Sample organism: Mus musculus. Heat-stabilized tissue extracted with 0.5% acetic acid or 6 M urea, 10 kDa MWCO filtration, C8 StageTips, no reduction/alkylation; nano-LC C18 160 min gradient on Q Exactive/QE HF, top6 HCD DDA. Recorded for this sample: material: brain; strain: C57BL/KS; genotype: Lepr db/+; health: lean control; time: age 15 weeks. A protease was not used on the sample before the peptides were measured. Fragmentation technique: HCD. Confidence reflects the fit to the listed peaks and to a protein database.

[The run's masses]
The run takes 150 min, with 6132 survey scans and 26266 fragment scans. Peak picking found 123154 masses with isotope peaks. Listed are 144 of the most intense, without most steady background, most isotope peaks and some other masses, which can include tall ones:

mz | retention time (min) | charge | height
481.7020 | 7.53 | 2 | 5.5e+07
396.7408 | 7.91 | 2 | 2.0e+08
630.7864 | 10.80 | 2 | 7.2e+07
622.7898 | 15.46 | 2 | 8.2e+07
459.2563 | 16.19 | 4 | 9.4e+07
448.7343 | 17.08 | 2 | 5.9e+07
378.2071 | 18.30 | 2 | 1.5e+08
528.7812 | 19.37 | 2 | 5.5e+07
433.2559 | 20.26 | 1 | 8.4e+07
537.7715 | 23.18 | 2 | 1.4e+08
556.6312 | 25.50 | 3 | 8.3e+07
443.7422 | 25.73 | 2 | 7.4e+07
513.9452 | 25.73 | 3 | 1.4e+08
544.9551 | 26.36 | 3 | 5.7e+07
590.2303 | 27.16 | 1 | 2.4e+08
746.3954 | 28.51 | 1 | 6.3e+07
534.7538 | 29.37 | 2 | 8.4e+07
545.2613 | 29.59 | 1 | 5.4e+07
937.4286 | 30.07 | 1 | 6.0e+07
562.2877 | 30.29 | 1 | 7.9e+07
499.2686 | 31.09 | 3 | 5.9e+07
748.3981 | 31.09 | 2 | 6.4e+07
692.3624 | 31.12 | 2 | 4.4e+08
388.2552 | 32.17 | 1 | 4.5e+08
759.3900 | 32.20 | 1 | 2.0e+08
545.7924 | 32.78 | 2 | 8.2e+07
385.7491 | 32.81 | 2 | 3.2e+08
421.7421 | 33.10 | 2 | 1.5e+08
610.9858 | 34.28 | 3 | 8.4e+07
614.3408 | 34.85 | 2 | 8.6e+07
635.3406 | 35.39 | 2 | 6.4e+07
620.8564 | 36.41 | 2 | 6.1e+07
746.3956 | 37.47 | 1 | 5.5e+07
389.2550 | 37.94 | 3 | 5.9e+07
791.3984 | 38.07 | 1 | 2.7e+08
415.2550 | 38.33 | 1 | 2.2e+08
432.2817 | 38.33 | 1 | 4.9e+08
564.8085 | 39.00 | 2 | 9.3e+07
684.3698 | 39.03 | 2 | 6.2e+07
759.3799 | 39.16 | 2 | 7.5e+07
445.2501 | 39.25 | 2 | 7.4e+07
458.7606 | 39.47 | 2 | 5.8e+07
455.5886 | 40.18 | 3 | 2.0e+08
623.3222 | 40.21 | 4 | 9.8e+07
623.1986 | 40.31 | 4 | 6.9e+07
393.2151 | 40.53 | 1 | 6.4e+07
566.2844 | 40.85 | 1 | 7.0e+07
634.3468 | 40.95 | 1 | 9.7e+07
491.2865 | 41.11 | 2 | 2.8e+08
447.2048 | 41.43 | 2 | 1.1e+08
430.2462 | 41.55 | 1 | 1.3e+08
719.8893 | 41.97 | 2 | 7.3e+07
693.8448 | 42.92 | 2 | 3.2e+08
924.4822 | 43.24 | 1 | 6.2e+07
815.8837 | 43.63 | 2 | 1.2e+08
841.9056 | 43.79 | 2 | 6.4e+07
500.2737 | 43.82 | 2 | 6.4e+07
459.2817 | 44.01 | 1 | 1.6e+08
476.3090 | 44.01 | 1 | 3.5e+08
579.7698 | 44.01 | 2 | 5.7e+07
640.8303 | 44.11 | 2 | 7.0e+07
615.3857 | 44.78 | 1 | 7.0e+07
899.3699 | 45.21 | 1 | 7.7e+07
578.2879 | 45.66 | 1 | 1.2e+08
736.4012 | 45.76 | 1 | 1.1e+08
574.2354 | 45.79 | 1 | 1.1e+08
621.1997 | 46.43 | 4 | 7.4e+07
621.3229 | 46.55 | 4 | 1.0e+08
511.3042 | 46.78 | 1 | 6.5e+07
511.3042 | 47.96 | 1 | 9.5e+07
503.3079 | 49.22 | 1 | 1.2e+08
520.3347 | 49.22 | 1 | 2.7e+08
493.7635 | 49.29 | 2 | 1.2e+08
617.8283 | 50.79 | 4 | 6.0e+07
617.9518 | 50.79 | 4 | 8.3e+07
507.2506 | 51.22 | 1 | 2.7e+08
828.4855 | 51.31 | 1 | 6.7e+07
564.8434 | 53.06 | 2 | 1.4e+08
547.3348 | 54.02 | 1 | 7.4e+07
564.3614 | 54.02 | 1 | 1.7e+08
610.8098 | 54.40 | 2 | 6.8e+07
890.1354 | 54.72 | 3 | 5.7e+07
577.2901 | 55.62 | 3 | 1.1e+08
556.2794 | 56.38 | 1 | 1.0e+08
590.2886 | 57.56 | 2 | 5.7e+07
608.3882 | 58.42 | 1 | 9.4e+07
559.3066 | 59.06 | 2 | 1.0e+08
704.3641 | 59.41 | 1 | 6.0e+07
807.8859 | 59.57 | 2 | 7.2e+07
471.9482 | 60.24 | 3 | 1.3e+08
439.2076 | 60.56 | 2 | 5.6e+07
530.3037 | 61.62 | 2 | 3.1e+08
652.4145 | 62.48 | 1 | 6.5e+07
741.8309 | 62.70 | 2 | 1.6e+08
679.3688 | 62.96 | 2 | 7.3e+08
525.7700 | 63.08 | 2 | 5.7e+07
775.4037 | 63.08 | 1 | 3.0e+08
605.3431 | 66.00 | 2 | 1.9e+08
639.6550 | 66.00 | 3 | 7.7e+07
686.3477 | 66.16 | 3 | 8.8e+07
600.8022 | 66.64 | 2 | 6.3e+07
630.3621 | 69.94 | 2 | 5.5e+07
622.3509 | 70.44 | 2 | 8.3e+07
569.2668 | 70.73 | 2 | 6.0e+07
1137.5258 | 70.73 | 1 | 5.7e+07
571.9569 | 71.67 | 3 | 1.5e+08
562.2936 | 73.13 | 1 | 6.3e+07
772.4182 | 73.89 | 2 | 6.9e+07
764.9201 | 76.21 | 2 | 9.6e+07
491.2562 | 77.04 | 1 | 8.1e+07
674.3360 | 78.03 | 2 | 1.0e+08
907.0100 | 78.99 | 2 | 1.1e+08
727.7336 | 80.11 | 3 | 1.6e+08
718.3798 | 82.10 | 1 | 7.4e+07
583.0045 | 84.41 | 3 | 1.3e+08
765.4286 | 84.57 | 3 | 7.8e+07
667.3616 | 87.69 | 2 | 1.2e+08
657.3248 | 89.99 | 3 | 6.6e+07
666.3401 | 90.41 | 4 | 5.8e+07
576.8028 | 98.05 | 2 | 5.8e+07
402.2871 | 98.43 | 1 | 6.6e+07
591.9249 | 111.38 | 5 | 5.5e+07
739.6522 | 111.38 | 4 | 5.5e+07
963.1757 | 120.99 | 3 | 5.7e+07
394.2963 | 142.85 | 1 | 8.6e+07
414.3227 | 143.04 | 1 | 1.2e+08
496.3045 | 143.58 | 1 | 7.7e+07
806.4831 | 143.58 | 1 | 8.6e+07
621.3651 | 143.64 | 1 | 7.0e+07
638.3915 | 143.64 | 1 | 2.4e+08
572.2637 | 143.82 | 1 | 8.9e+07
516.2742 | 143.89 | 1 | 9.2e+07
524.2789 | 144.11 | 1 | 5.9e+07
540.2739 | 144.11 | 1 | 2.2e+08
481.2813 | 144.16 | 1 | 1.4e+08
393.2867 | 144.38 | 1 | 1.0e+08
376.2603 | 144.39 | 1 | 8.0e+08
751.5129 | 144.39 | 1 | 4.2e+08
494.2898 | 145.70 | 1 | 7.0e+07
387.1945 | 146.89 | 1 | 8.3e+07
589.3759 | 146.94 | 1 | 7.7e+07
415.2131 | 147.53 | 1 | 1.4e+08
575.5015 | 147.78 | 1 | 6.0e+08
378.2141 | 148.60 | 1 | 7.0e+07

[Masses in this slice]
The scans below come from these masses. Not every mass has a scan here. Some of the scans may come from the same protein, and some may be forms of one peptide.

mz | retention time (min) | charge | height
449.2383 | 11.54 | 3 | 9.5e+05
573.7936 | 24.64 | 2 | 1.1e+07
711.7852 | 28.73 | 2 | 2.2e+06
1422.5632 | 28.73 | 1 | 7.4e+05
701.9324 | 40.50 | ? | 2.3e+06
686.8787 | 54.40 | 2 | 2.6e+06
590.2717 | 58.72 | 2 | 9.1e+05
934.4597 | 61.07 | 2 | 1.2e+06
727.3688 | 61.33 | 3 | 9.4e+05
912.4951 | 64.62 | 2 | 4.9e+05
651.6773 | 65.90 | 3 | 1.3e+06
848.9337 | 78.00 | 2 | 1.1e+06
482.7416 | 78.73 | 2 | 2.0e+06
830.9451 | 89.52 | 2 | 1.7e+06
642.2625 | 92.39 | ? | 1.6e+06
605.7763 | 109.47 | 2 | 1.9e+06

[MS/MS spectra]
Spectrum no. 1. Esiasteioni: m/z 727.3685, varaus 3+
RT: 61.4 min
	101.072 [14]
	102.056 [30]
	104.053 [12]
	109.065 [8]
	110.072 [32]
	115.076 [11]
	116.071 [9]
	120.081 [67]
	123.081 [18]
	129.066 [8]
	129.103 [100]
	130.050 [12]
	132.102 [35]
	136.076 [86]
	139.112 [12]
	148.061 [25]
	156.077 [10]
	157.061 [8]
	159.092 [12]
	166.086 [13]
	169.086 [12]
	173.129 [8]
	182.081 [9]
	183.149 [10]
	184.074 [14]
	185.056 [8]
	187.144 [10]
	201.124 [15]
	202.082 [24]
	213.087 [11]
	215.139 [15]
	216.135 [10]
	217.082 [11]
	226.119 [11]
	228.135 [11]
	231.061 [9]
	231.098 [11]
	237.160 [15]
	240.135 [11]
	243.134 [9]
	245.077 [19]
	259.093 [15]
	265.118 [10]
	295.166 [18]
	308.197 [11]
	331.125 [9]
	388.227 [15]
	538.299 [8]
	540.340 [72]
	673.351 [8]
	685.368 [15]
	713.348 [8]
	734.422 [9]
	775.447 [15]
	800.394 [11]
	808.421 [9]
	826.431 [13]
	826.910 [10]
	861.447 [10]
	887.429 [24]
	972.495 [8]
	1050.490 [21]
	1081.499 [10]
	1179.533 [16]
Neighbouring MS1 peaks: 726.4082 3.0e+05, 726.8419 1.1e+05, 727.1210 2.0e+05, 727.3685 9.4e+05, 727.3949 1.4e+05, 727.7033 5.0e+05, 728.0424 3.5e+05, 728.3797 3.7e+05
Annotated peaks: {"immonium E": 102.056, "immonium F": 120.081, "immonium Y": 136.076, "y1": 182.081, "b2-18": 184.074, "b2-17": 185.056, "b2": 202.082, "b3": 331.125, "y4": 538.299, "b6": 673.351, "y5": 685.368, "y6": 800.394, "y14(2+)": 861.447, "y7": 887.429, "y8": 1050.490, "y9": 1179.533}
Proposed peptide: SNEKTISKLEYSDFSIRY - firm, 99%
Protein: Acylphosphatase-2 (Acyp2, P56375)

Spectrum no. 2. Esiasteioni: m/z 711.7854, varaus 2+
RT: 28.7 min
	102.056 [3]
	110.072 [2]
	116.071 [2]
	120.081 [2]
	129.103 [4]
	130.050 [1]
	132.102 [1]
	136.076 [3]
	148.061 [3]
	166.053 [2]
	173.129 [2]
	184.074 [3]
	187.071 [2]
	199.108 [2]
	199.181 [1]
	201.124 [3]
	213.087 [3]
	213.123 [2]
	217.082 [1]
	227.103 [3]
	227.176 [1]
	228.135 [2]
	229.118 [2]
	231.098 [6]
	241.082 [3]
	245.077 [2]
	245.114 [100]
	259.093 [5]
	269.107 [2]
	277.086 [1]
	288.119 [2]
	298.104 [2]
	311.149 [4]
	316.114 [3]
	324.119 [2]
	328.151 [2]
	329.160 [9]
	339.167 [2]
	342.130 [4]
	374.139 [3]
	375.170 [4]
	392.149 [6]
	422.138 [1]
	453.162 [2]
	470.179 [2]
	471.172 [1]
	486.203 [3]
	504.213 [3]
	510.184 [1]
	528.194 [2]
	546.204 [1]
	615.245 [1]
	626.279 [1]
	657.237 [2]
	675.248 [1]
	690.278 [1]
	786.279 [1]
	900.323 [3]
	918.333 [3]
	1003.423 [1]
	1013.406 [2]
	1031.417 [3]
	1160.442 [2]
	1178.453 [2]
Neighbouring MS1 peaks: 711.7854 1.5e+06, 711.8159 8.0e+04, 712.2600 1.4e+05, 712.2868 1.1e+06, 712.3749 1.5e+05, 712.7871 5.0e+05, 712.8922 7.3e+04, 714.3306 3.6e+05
Annotated peaks: {"a1": 102.056, "y1-18": 130.050, "y1": 148.061, "internal EG": 187.071, "y2-18": 227.103, "internal GGL": 228.135, "a2": 231.098, "b2-18": 241.082, "y2": 245.114, "b2": 259.093, "internal TEG": 288.119, "internal EGE-18": 298.104, "internal EGE": 316.114, "y3-64": 328.151, "b3-18": 342.130, "y3-18": 374.139, "internal GGLM(ox)": 375.170, "y3": 392.149, "b4-18": 471.172, "b5-18": 528.194, "b5": 546.204, "b6-18": 657.237, "b6": 675.248, "b7-18": 786.279, "b9-18": 900.323, "b9": 918.333, "a10": 1003.423, "b10-18": 1013.406, "b10": 1031.417, "b11-18": 1160.442, "b11": 1178.453}
Proposed peptide: EETEGEEGGLM(ox)PE - firm, 99%
Protein: Pro-thyrotropin-releasing hormone (Trh, Q62361)

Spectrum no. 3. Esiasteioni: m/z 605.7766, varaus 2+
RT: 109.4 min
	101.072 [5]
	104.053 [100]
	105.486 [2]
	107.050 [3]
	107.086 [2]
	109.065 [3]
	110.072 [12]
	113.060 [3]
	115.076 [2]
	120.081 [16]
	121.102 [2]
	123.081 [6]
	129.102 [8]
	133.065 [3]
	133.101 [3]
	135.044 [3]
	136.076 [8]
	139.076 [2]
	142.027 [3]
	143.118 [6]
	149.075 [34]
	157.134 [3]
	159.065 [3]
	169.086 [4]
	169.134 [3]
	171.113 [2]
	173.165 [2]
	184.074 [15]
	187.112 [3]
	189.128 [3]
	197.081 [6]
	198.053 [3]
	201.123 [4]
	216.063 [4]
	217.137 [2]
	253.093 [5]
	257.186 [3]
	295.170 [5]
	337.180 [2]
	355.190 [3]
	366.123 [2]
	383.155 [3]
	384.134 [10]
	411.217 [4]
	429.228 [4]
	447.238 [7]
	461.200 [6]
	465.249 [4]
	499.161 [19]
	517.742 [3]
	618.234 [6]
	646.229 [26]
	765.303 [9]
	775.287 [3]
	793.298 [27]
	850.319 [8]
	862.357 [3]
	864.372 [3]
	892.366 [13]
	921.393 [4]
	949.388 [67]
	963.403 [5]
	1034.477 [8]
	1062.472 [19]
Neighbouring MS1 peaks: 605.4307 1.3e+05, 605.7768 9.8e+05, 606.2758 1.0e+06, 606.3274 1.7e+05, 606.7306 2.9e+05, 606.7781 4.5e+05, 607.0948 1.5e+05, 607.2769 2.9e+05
Annotated peaks: {"immonium M": 104.053, "immonium H": 110.072, "immonium F": 120.081, "internal GL-28": 143.118, "y1": 149.075, "internal GL": 171.113, "internal HD": 253.093, "b3-18": 366.123, "b3": 384.134, "b4": 499.161, "a5": 618.234, "b5": 646.229, "a6": 765.303, "b6-18": 775.287, "b6": 793.298, "a7": 864.372, "b7": 892.366, "a8": 921.393, "b8": 949.388, "a9": 1034.477, "b9": 1062.472}
Proposed peptide: DMHDFFVGLM-(amid) - firm, 99%
Protein: Tachykinin-3 (Tac3, P55099)

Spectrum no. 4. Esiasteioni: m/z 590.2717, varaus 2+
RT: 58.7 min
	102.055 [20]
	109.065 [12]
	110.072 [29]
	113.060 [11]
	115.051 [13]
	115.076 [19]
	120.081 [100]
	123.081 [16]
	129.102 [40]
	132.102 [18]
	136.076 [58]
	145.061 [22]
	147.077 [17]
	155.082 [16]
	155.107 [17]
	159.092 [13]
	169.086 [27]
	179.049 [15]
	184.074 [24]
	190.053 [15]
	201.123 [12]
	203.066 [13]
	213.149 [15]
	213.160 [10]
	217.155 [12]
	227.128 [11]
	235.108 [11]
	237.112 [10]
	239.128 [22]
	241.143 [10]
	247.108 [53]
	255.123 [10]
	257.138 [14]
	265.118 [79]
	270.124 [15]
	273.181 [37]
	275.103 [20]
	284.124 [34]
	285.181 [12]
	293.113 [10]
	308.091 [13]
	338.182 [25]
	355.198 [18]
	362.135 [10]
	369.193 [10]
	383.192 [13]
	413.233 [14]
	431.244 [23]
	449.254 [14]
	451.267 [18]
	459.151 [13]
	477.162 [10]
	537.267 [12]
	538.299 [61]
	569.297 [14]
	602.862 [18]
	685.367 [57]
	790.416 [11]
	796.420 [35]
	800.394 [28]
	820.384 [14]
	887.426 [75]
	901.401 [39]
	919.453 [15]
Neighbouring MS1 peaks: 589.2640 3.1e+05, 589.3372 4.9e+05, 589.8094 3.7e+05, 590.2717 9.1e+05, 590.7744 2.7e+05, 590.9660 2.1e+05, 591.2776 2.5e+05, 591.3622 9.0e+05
Compared with scan 1, the neutral mass is about 1000.55 Da lighter. The peaks in common include scan 1's y4, y5, y6 and y7.
Annotated peaks: {"a1": 102.055, "immonium F": 120.081, "immonium Y": 136.076, "a2": 265.118, "b2-18": 275.103, "b2": 293.113, "y2": 338.182, "b3-18": 362.135, "y3": 451.267, "b4-18": 477.162, "y4": 538.299, "y5": 685.367, "y6": 800.394, "y7": 887.426}
Proposed peptide: EYSDFSIRY - firm, 99%
Protein: Acylphosphatase-2 (Acyp2, P56375)

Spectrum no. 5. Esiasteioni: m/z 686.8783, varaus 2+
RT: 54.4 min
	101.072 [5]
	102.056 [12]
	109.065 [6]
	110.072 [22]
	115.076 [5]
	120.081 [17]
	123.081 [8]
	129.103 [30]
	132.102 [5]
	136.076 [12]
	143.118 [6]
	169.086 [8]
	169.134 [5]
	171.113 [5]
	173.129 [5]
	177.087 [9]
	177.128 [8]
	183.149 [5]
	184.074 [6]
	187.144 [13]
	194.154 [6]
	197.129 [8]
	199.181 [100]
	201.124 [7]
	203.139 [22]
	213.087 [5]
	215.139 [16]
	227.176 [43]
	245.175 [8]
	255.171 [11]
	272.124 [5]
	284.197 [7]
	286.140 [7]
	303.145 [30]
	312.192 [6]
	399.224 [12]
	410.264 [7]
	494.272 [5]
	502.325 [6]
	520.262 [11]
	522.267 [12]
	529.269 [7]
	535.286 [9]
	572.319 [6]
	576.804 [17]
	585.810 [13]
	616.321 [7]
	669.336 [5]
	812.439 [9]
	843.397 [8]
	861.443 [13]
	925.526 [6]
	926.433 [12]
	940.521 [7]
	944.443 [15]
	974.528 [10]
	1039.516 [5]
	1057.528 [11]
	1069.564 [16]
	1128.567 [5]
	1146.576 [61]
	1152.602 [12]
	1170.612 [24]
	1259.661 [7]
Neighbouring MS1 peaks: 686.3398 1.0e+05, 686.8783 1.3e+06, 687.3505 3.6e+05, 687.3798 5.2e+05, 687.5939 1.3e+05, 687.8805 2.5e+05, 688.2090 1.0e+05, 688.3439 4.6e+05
Annotated peaks: {"immonium Q": 101.072, "immonium E": 102.056, "internal LG-28": 143.118, "internal LG": 171.113, "internal LS-28": 173.129, "internal TL-28": 187.144, "internal TL-18": 197.129, "a2": 199.181, "internal LS": 201.124, "y2": 203.139, "internal TL": 215.139, "b2": 227.176, "b3": 284.197, "internal LGD": 286.140, "b4": 399.224, "b10(2+)": 535.286, "b11-18(2+)": 576.804, "b11(2+)": 585.810, "y8": 861.443, "b9": 940.521, "y9": 974.528, "b10": 1069.564, "y11-18": 1128.567, "y11": 1146.576, "b11-18": 1152.602, "b11": 1170.612, "y12": 1259.661}
Proposed peptide: LLGDLSRGQETLA - firm, 99%
Protein: Pro-thyrotropin-releasing hormone (Trh, Q62361)

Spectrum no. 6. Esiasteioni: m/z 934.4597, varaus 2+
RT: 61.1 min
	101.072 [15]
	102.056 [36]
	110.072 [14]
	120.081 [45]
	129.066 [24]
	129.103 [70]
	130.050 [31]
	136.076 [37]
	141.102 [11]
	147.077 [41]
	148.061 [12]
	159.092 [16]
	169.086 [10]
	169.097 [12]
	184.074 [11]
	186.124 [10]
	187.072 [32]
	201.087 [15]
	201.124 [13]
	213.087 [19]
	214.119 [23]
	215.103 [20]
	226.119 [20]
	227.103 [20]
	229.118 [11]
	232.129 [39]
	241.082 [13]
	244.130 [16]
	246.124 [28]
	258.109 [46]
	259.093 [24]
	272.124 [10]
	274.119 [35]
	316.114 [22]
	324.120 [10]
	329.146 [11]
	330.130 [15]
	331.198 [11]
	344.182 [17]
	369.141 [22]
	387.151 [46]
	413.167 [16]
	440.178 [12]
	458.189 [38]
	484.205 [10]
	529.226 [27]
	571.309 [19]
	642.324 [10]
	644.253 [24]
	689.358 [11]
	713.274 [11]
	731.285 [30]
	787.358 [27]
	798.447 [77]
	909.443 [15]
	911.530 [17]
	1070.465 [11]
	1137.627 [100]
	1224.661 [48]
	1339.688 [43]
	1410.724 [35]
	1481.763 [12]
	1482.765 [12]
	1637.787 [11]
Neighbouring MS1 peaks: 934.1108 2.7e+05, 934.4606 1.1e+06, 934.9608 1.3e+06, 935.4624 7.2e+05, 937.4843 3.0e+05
Annotated peaks: {"a2": 101.072, "immonium E": 102.056, "b2": 129.066, "internal GE": 187.072, "internal EA": 201.087, "y2-18": 214.119, "y2-17": 215.103, "internal PE": 227.103, "y2": 232.129, "internal EE-18": 241.082, "b3": 258.109, "internal EE": 259.093, "internal EAA": 272.124, "internal GEE": 316.114, "internal EEA": 330.130, "y3": 331.198, "b4-18": 369.141, "b4": 387.151, "b5-18": 440.178, "b5": 458.189, "b6": 529.226, "b7": 644.253, "b8-18": 713.274, "b8": 731.285, "y7": 798.447, "y8": 911.530, "b11": 1070.465, "y10": 1137.627, "y11": 1224.661, "y12": 1339.688, "y13": 1410.724, "y14": 1481.763, "y14 13C": 1482.765}
Proposed peptide: AGEEAADSPELPRDVVNV - firm, 99%
Protein: Ferredoxin-2, mitochondrial (Fdx2, Q9CPW2)

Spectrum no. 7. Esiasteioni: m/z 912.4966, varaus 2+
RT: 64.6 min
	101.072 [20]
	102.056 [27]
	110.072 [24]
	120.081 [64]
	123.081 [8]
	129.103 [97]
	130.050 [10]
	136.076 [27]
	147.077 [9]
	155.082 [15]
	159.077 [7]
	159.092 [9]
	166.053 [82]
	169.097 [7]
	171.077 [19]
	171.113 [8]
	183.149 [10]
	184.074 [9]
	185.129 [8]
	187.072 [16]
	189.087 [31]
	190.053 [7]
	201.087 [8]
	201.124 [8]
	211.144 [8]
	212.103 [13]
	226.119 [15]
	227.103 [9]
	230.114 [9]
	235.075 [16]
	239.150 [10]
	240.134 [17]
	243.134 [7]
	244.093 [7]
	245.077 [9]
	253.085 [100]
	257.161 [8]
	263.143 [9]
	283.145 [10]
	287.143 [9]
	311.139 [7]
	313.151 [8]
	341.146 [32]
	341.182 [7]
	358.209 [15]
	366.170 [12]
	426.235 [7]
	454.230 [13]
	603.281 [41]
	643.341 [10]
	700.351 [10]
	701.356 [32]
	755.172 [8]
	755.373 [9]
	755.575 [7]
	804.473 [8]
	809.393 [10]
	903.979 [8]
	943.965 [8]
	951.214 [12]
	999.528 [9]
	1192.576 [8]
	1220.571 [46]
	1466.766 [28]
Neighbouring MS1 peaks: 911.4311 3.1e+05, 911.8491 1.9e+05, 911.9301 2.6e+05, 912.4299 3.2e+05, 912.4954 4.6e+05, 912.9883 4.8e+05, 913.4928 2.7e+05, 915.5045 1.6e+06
Annotated peaks: {"immonium Q": 101.072, "immonium E": 102.056, "y1-18": 130.050, "immonium W": 159.092, "b2-18": 239.150, "b2-17": 240.134, "y2-18": 243.134, "b2": 257.161, "b3-17": 341.182, "b3": 358.209, "y5": 643.341, "parent-17(2+)": 903.979, "y8": 999.528, "b12": 1466.766}
Proposed peptide: KQTPQLEAWVREPLE - good, 90%
Protein: Pro-thyrotropin-releasing hormone (Trh, Q62361)

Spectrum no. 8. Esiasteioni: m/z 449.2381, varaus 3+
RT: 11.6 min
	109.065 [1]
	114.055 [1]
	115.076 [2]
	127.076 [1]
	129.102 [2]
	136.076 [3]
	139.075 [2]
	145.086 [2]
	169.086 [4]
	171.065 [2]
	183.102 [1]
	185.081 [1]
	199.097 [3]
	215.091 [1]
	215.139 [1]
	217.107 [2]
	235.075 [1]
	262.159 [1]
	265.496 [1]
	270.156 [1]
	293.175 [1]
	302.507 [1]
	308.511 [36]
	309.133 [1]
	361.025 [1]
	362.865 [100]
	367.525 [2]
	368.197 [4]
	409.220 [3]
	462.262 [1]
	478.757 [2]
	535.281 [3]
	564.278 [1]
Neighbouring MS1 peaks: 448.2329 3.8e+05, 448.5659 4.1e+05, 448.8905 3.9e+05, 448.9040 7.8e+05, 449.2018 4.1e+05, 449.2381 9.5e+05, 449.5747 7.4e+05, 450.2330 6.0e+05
Annotated peaks: {"y8(2+)": 409.220, "y5": 564.278}
Proposed peptide: KASNGAGVPNGAFR - tentative, 55%; none of these - tentative, 45%
Protein: Tyrosine-protein kinase ABL1 (Abl1, P00520), if the peptide is right

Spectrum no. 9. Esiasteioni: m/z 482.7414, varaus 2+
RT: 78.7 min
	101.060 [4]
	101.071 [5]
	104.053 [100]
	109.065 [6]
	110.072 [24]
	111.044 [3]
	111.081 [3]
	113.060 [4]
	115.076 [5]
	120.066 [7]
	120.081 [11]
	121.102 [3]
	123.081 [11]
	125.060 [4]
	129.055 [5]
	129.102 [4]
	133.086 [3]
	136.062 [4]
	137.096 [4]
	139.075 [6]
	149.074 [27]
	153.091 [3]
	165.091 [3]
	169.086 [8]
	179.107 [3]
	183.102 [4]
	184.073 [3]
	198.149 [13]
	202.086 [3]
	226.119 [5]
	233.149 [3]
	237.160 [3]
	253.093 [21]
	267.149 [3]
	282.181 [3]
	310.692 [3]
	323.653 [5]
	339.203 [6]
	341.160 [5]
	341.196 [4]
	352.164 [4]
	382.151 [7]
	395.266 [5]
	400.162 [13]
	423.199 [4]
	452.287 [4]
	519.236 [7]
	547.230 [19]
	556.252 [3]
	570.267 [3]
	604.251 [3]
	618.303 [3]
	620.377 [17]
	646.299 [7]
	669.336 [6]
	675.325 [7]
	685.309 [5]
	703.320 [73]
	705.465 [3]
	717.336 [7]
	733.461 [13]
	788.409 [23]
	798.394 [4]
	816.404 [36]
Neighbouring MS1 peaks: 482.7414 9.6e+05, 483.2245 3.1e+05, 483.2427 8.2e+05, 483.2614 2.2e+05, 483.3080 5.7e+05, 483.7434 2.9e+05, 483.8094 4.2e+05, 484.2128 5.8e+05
Compared with scan 3, the neutral mass is about 246.07 Da lighter. Recurring here: that scan's y1. Shifted by that mass: scan 3's b4 to 253.093 (b2 here), b5 to 400.162 (b3 here), b6 to 547.230 (b4 here), b7 to 646.299 (b5 here), b8 to 703.320 (b6 here).
Annotated peaks: {"immonium M": 104.053, "immonium H": 110.072, "immonium F": 120.081, "y1": 149.074, "b2": 253.093, "b5(2+)": 323.653, "b6(2+)": 352.164, "b3-18": 382.151, "b3": 400.162, "a4": 519.236, "b4": 547.230, "a5": 618.303, "b5": 646.299, "a6": 675.325, "b6-18": 685.309, "b6": 703.320, "a7": 788.409, "b7-18": 798.394, "b7": 816.404}
Proposed peptide: HDFFVGLM-(amid) - firm, 99%
Protein: Tachykinin-3 (Tac3, P55099)

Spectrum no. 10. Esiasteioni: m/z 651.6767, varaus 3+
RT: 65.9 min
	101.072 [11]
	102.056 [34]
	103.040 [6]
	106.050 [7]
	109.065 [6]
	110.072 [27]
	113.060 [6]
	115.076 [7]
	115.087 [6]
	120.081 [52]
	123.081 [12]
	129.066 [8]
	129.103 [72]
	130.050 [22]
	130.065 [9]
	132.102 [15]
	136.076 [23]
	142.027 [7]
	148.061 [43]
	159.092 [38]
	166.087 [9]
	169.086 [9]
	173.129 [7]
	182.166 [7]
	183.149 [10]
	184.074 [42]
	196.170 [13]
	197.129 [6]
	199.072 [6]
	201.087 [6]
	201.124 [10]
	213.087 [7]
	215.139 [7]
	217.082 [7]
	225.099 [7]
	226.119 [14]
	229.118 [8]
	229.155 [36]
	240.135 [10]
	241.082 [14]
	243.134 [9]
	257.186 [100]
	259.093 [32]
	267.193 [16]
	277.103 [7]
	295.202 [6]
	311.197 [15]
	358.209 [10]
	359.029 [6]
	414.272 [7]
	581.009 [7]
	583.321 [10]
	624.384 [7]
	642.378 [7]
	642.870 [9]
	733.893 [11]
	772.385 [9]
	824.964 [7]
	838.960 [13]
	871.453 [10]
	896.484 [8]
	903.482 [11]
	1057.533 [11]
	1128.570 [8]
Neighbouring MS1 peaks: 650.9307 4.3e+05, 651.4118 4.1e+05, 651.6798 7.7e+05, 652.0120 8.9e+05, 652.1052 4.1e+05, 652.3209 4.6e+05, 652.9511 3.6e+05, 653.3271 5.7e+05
Against scan 7, this peptide measures about 129.03 Da heavier. Shared peaks include scan 7's b3. Moved by the same mass: scan 7's y5 to 772.385 (y6 here), y8 to 1128.570 (y9 here).
Annotated peaks: {"immonium Q": 101.072, "immonium E": 102.056, "y1-18": 130.050, "y1": 148.061, "immonium W": 159.092, "b2-17": 240.135, "y2-18": 259.093, "y2": 277.103, "b3": 358.209, "b5": 583.321, "b12(2+)": 733.893, "y6": 772.385, "b14(2+)": 838.960, "y7": 871.453, "b8": 896.484, "b15(2+)": 903.482, "y8": 1057.533, "y9": 1128.570}
Proposed peptide: KQTPQLEAWVREPLEE - firm, 99%
Protein: Pro-thyrotropin-releasing hormone (Trh, Q62361)

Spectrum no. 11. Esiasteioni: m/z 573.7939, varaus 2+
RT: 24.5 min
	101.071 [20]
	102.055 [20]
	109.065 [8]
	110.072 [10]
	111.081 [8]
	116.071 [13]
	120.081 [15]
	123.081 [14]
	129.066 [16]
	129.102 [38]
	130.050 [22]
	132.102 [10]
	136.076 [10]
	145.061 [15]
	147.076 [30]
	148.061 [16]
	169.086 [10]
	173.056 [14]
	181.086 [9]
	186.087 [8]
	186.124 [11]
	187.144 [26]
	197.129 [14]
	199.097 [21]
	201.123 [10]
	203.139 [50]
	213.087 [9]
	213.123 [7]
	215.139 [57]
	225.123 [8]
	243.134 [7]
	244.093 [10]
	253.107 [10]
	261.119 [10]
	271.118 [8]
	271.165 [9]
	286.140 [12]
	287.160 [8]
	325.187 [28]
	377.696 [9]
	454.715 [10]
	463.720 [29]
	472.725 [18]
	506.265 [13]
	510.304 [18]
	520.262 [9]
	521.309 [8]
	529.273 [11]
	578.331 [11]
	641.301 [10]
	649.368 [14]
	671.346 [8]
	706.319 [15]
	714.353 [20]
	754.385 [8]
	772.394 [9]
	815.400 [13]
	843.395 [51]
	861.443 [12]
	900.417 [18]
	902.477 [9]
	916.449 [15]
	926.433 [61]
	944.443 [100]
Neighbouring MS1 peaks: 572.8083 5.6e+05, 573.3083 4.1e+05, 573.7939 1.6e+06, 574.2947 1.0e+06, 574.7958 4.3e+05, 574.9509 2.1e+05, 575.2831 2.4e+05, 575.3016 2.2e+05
Compared with scan 5, this peptide measures about 226.17 Da lighter. Shared peaks include scan 5's y2 and y8. Moved by the same mass, divided by the ion's charge: scan 5's b4 to 173.056 (b2 here), b9 to 714.353 (b7 here), b10 to 843.395 (b8 here), b11 to 944.443 (b9 here), b11(2+) to 472.725 (b9(2+) here).
Annotated peaks: {"immonium Q": 101.071, "immonium E": 102.055, "a2": 145.061, "b2": 173.056, "y2": 203.139, "b3": 286.140, "b9-18(2+)": 463.720, "b9(2+)": 472.725, "b10-18(2+)": 520.262, "b5": 529.273, "b7": 714.353, "a8": 815.400, "b8": 843.395, "y8": 861.443, "a9": 916.449, "b9-18": 926.433, "b9": 944.443}
Proposed peptide: GDLSRGQETLA - good, 95%
Protein: Pro-thyrotropin-releasing hormone (Trh, Q62361)

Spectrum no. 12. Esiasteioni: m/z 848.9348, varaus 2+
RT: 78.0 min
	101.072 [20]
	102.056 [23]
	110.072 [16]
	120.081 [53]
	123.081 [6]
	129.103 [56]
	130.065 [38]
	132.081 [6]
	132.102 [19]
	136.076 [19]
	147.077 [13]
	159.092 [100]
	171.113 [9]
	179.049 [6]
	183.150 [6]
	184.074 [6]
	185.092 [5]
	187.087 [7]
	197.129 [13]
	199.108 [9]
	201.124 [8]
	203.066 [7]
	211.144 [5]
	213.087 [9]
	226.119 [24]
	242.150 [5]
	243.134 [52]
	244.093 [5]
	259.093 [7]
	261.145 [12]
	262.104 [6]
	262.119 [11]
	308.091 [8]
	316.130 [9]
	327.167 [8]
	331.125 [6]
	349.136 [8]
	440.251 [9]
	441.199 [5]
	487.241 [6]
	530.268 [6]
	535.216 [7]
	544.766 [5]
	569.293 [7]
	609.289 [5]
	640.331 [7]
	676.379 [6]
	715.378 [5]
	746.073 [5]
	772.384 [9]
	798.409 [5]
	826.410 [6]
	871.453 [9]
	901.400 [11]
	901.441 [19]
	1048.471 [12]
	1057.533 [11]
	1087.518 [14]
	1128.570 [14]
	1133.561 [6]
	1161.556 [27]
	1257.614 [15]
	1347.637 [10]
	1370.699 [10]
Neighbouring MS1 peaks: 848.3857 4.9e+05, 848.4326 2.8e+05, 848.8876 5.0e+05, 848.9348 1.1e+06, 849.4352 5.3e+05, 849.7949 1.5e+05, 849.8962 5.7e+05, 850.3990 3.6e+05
Compared with scan 10, this peptide measures about 256.15 Da lighter. The peaks in common include scan 10's y6, y7, y8 and y9. Shifted by that mass: that scan's b5 to 327.167 (b3 here), b8 to 640.331 (b6 here).
Annotated peaks: {"immonium Q": 101.072, "immonium E": 102.056, "immonium W": 159.092, "a2": 171.113, "b2": 199.108, "y2-18": 259.093, "b3": 327.167, "b4": 440.251, "y4": 487.241, "b5": 569.293, "b6": 640.331, "y6": 772.384, "y13(2+)": 798.409, "b7": 826.410, "y7": 871.453, "y8": 1057.533, "y9": 1128.570, "y10": 1257.614, "y11": 1370.699}
Proposed peptide: TPQLEAWVREPLEE - firm, 99%
Protein: Pro-thyrotropin-releasing hormone (Trh, Q62361)
Likely also present: NDRTIEGDFLWSDGA [z=2] - y2 147.077, y3 262.104, y4 349.136, y5 535.216, b8 901.400, b9 1048.471, b10 1161.556, b11 1347.637

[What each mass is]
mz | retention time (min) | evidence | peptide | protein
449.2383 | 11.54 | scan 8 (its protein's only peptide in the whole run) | KASNGAGVPNGAFR (uncertain) | Abl1, if the peptide is right (rests on one peptide)
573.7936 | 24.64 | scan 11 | GDLSRGQETLA | Trh
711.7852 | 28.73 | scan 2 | EETEGEEGGLM(ox)PE | Trh
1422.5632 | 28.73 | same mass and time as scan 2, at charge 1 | EETEGEEGGLM(ox)PE | Trh
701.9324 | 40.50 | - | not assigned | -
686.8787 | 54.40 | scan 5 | LLGDLSRGQETLA | Trh
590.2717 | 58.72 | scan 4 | EYSDFSIRY | Acyp2
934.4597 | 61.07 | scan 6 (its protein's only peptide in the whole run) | AGEEAADSPELPRDVVNV | Fdx2 (rests on one peptide)
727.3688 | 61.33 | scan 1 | SNEKTISKLEYSDFSIRY | Acyp2
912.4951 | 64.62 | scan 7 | KQTPQLEAWVREPLE | Trh
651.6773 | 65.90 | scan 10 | KQTPQLEAWVREPLEE | Trh
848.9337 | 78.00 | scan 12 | TPQLEAWVREPLEE | Trh
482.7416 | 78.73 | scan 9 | HDFFVGLM-(amid) | Tac3
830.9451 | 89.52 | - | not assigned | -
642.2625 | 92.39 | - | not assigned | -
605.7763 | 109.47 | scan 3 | DMHDFFVGLM-(amid) | Tac3

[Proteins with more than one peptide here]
- Scans 1 and 4: 2 peptides of Acylphosphatase-2 (Acyp2, P56375). These scans cover residues 89-106 of its 106 residues.
- Scans 2, 5, 7, 10, 11 and 12: 6 peptides of Pro-thyrotropin-releasing hormone (Trh, Q62361). These scans cover residues 188-200 and 228-256 of its 256 residues.
- Scans 3 and 9: 2 peptides of Tachykinin-3 (Tac3, P55099). These scans cover residues 82-91 of its 116 residues.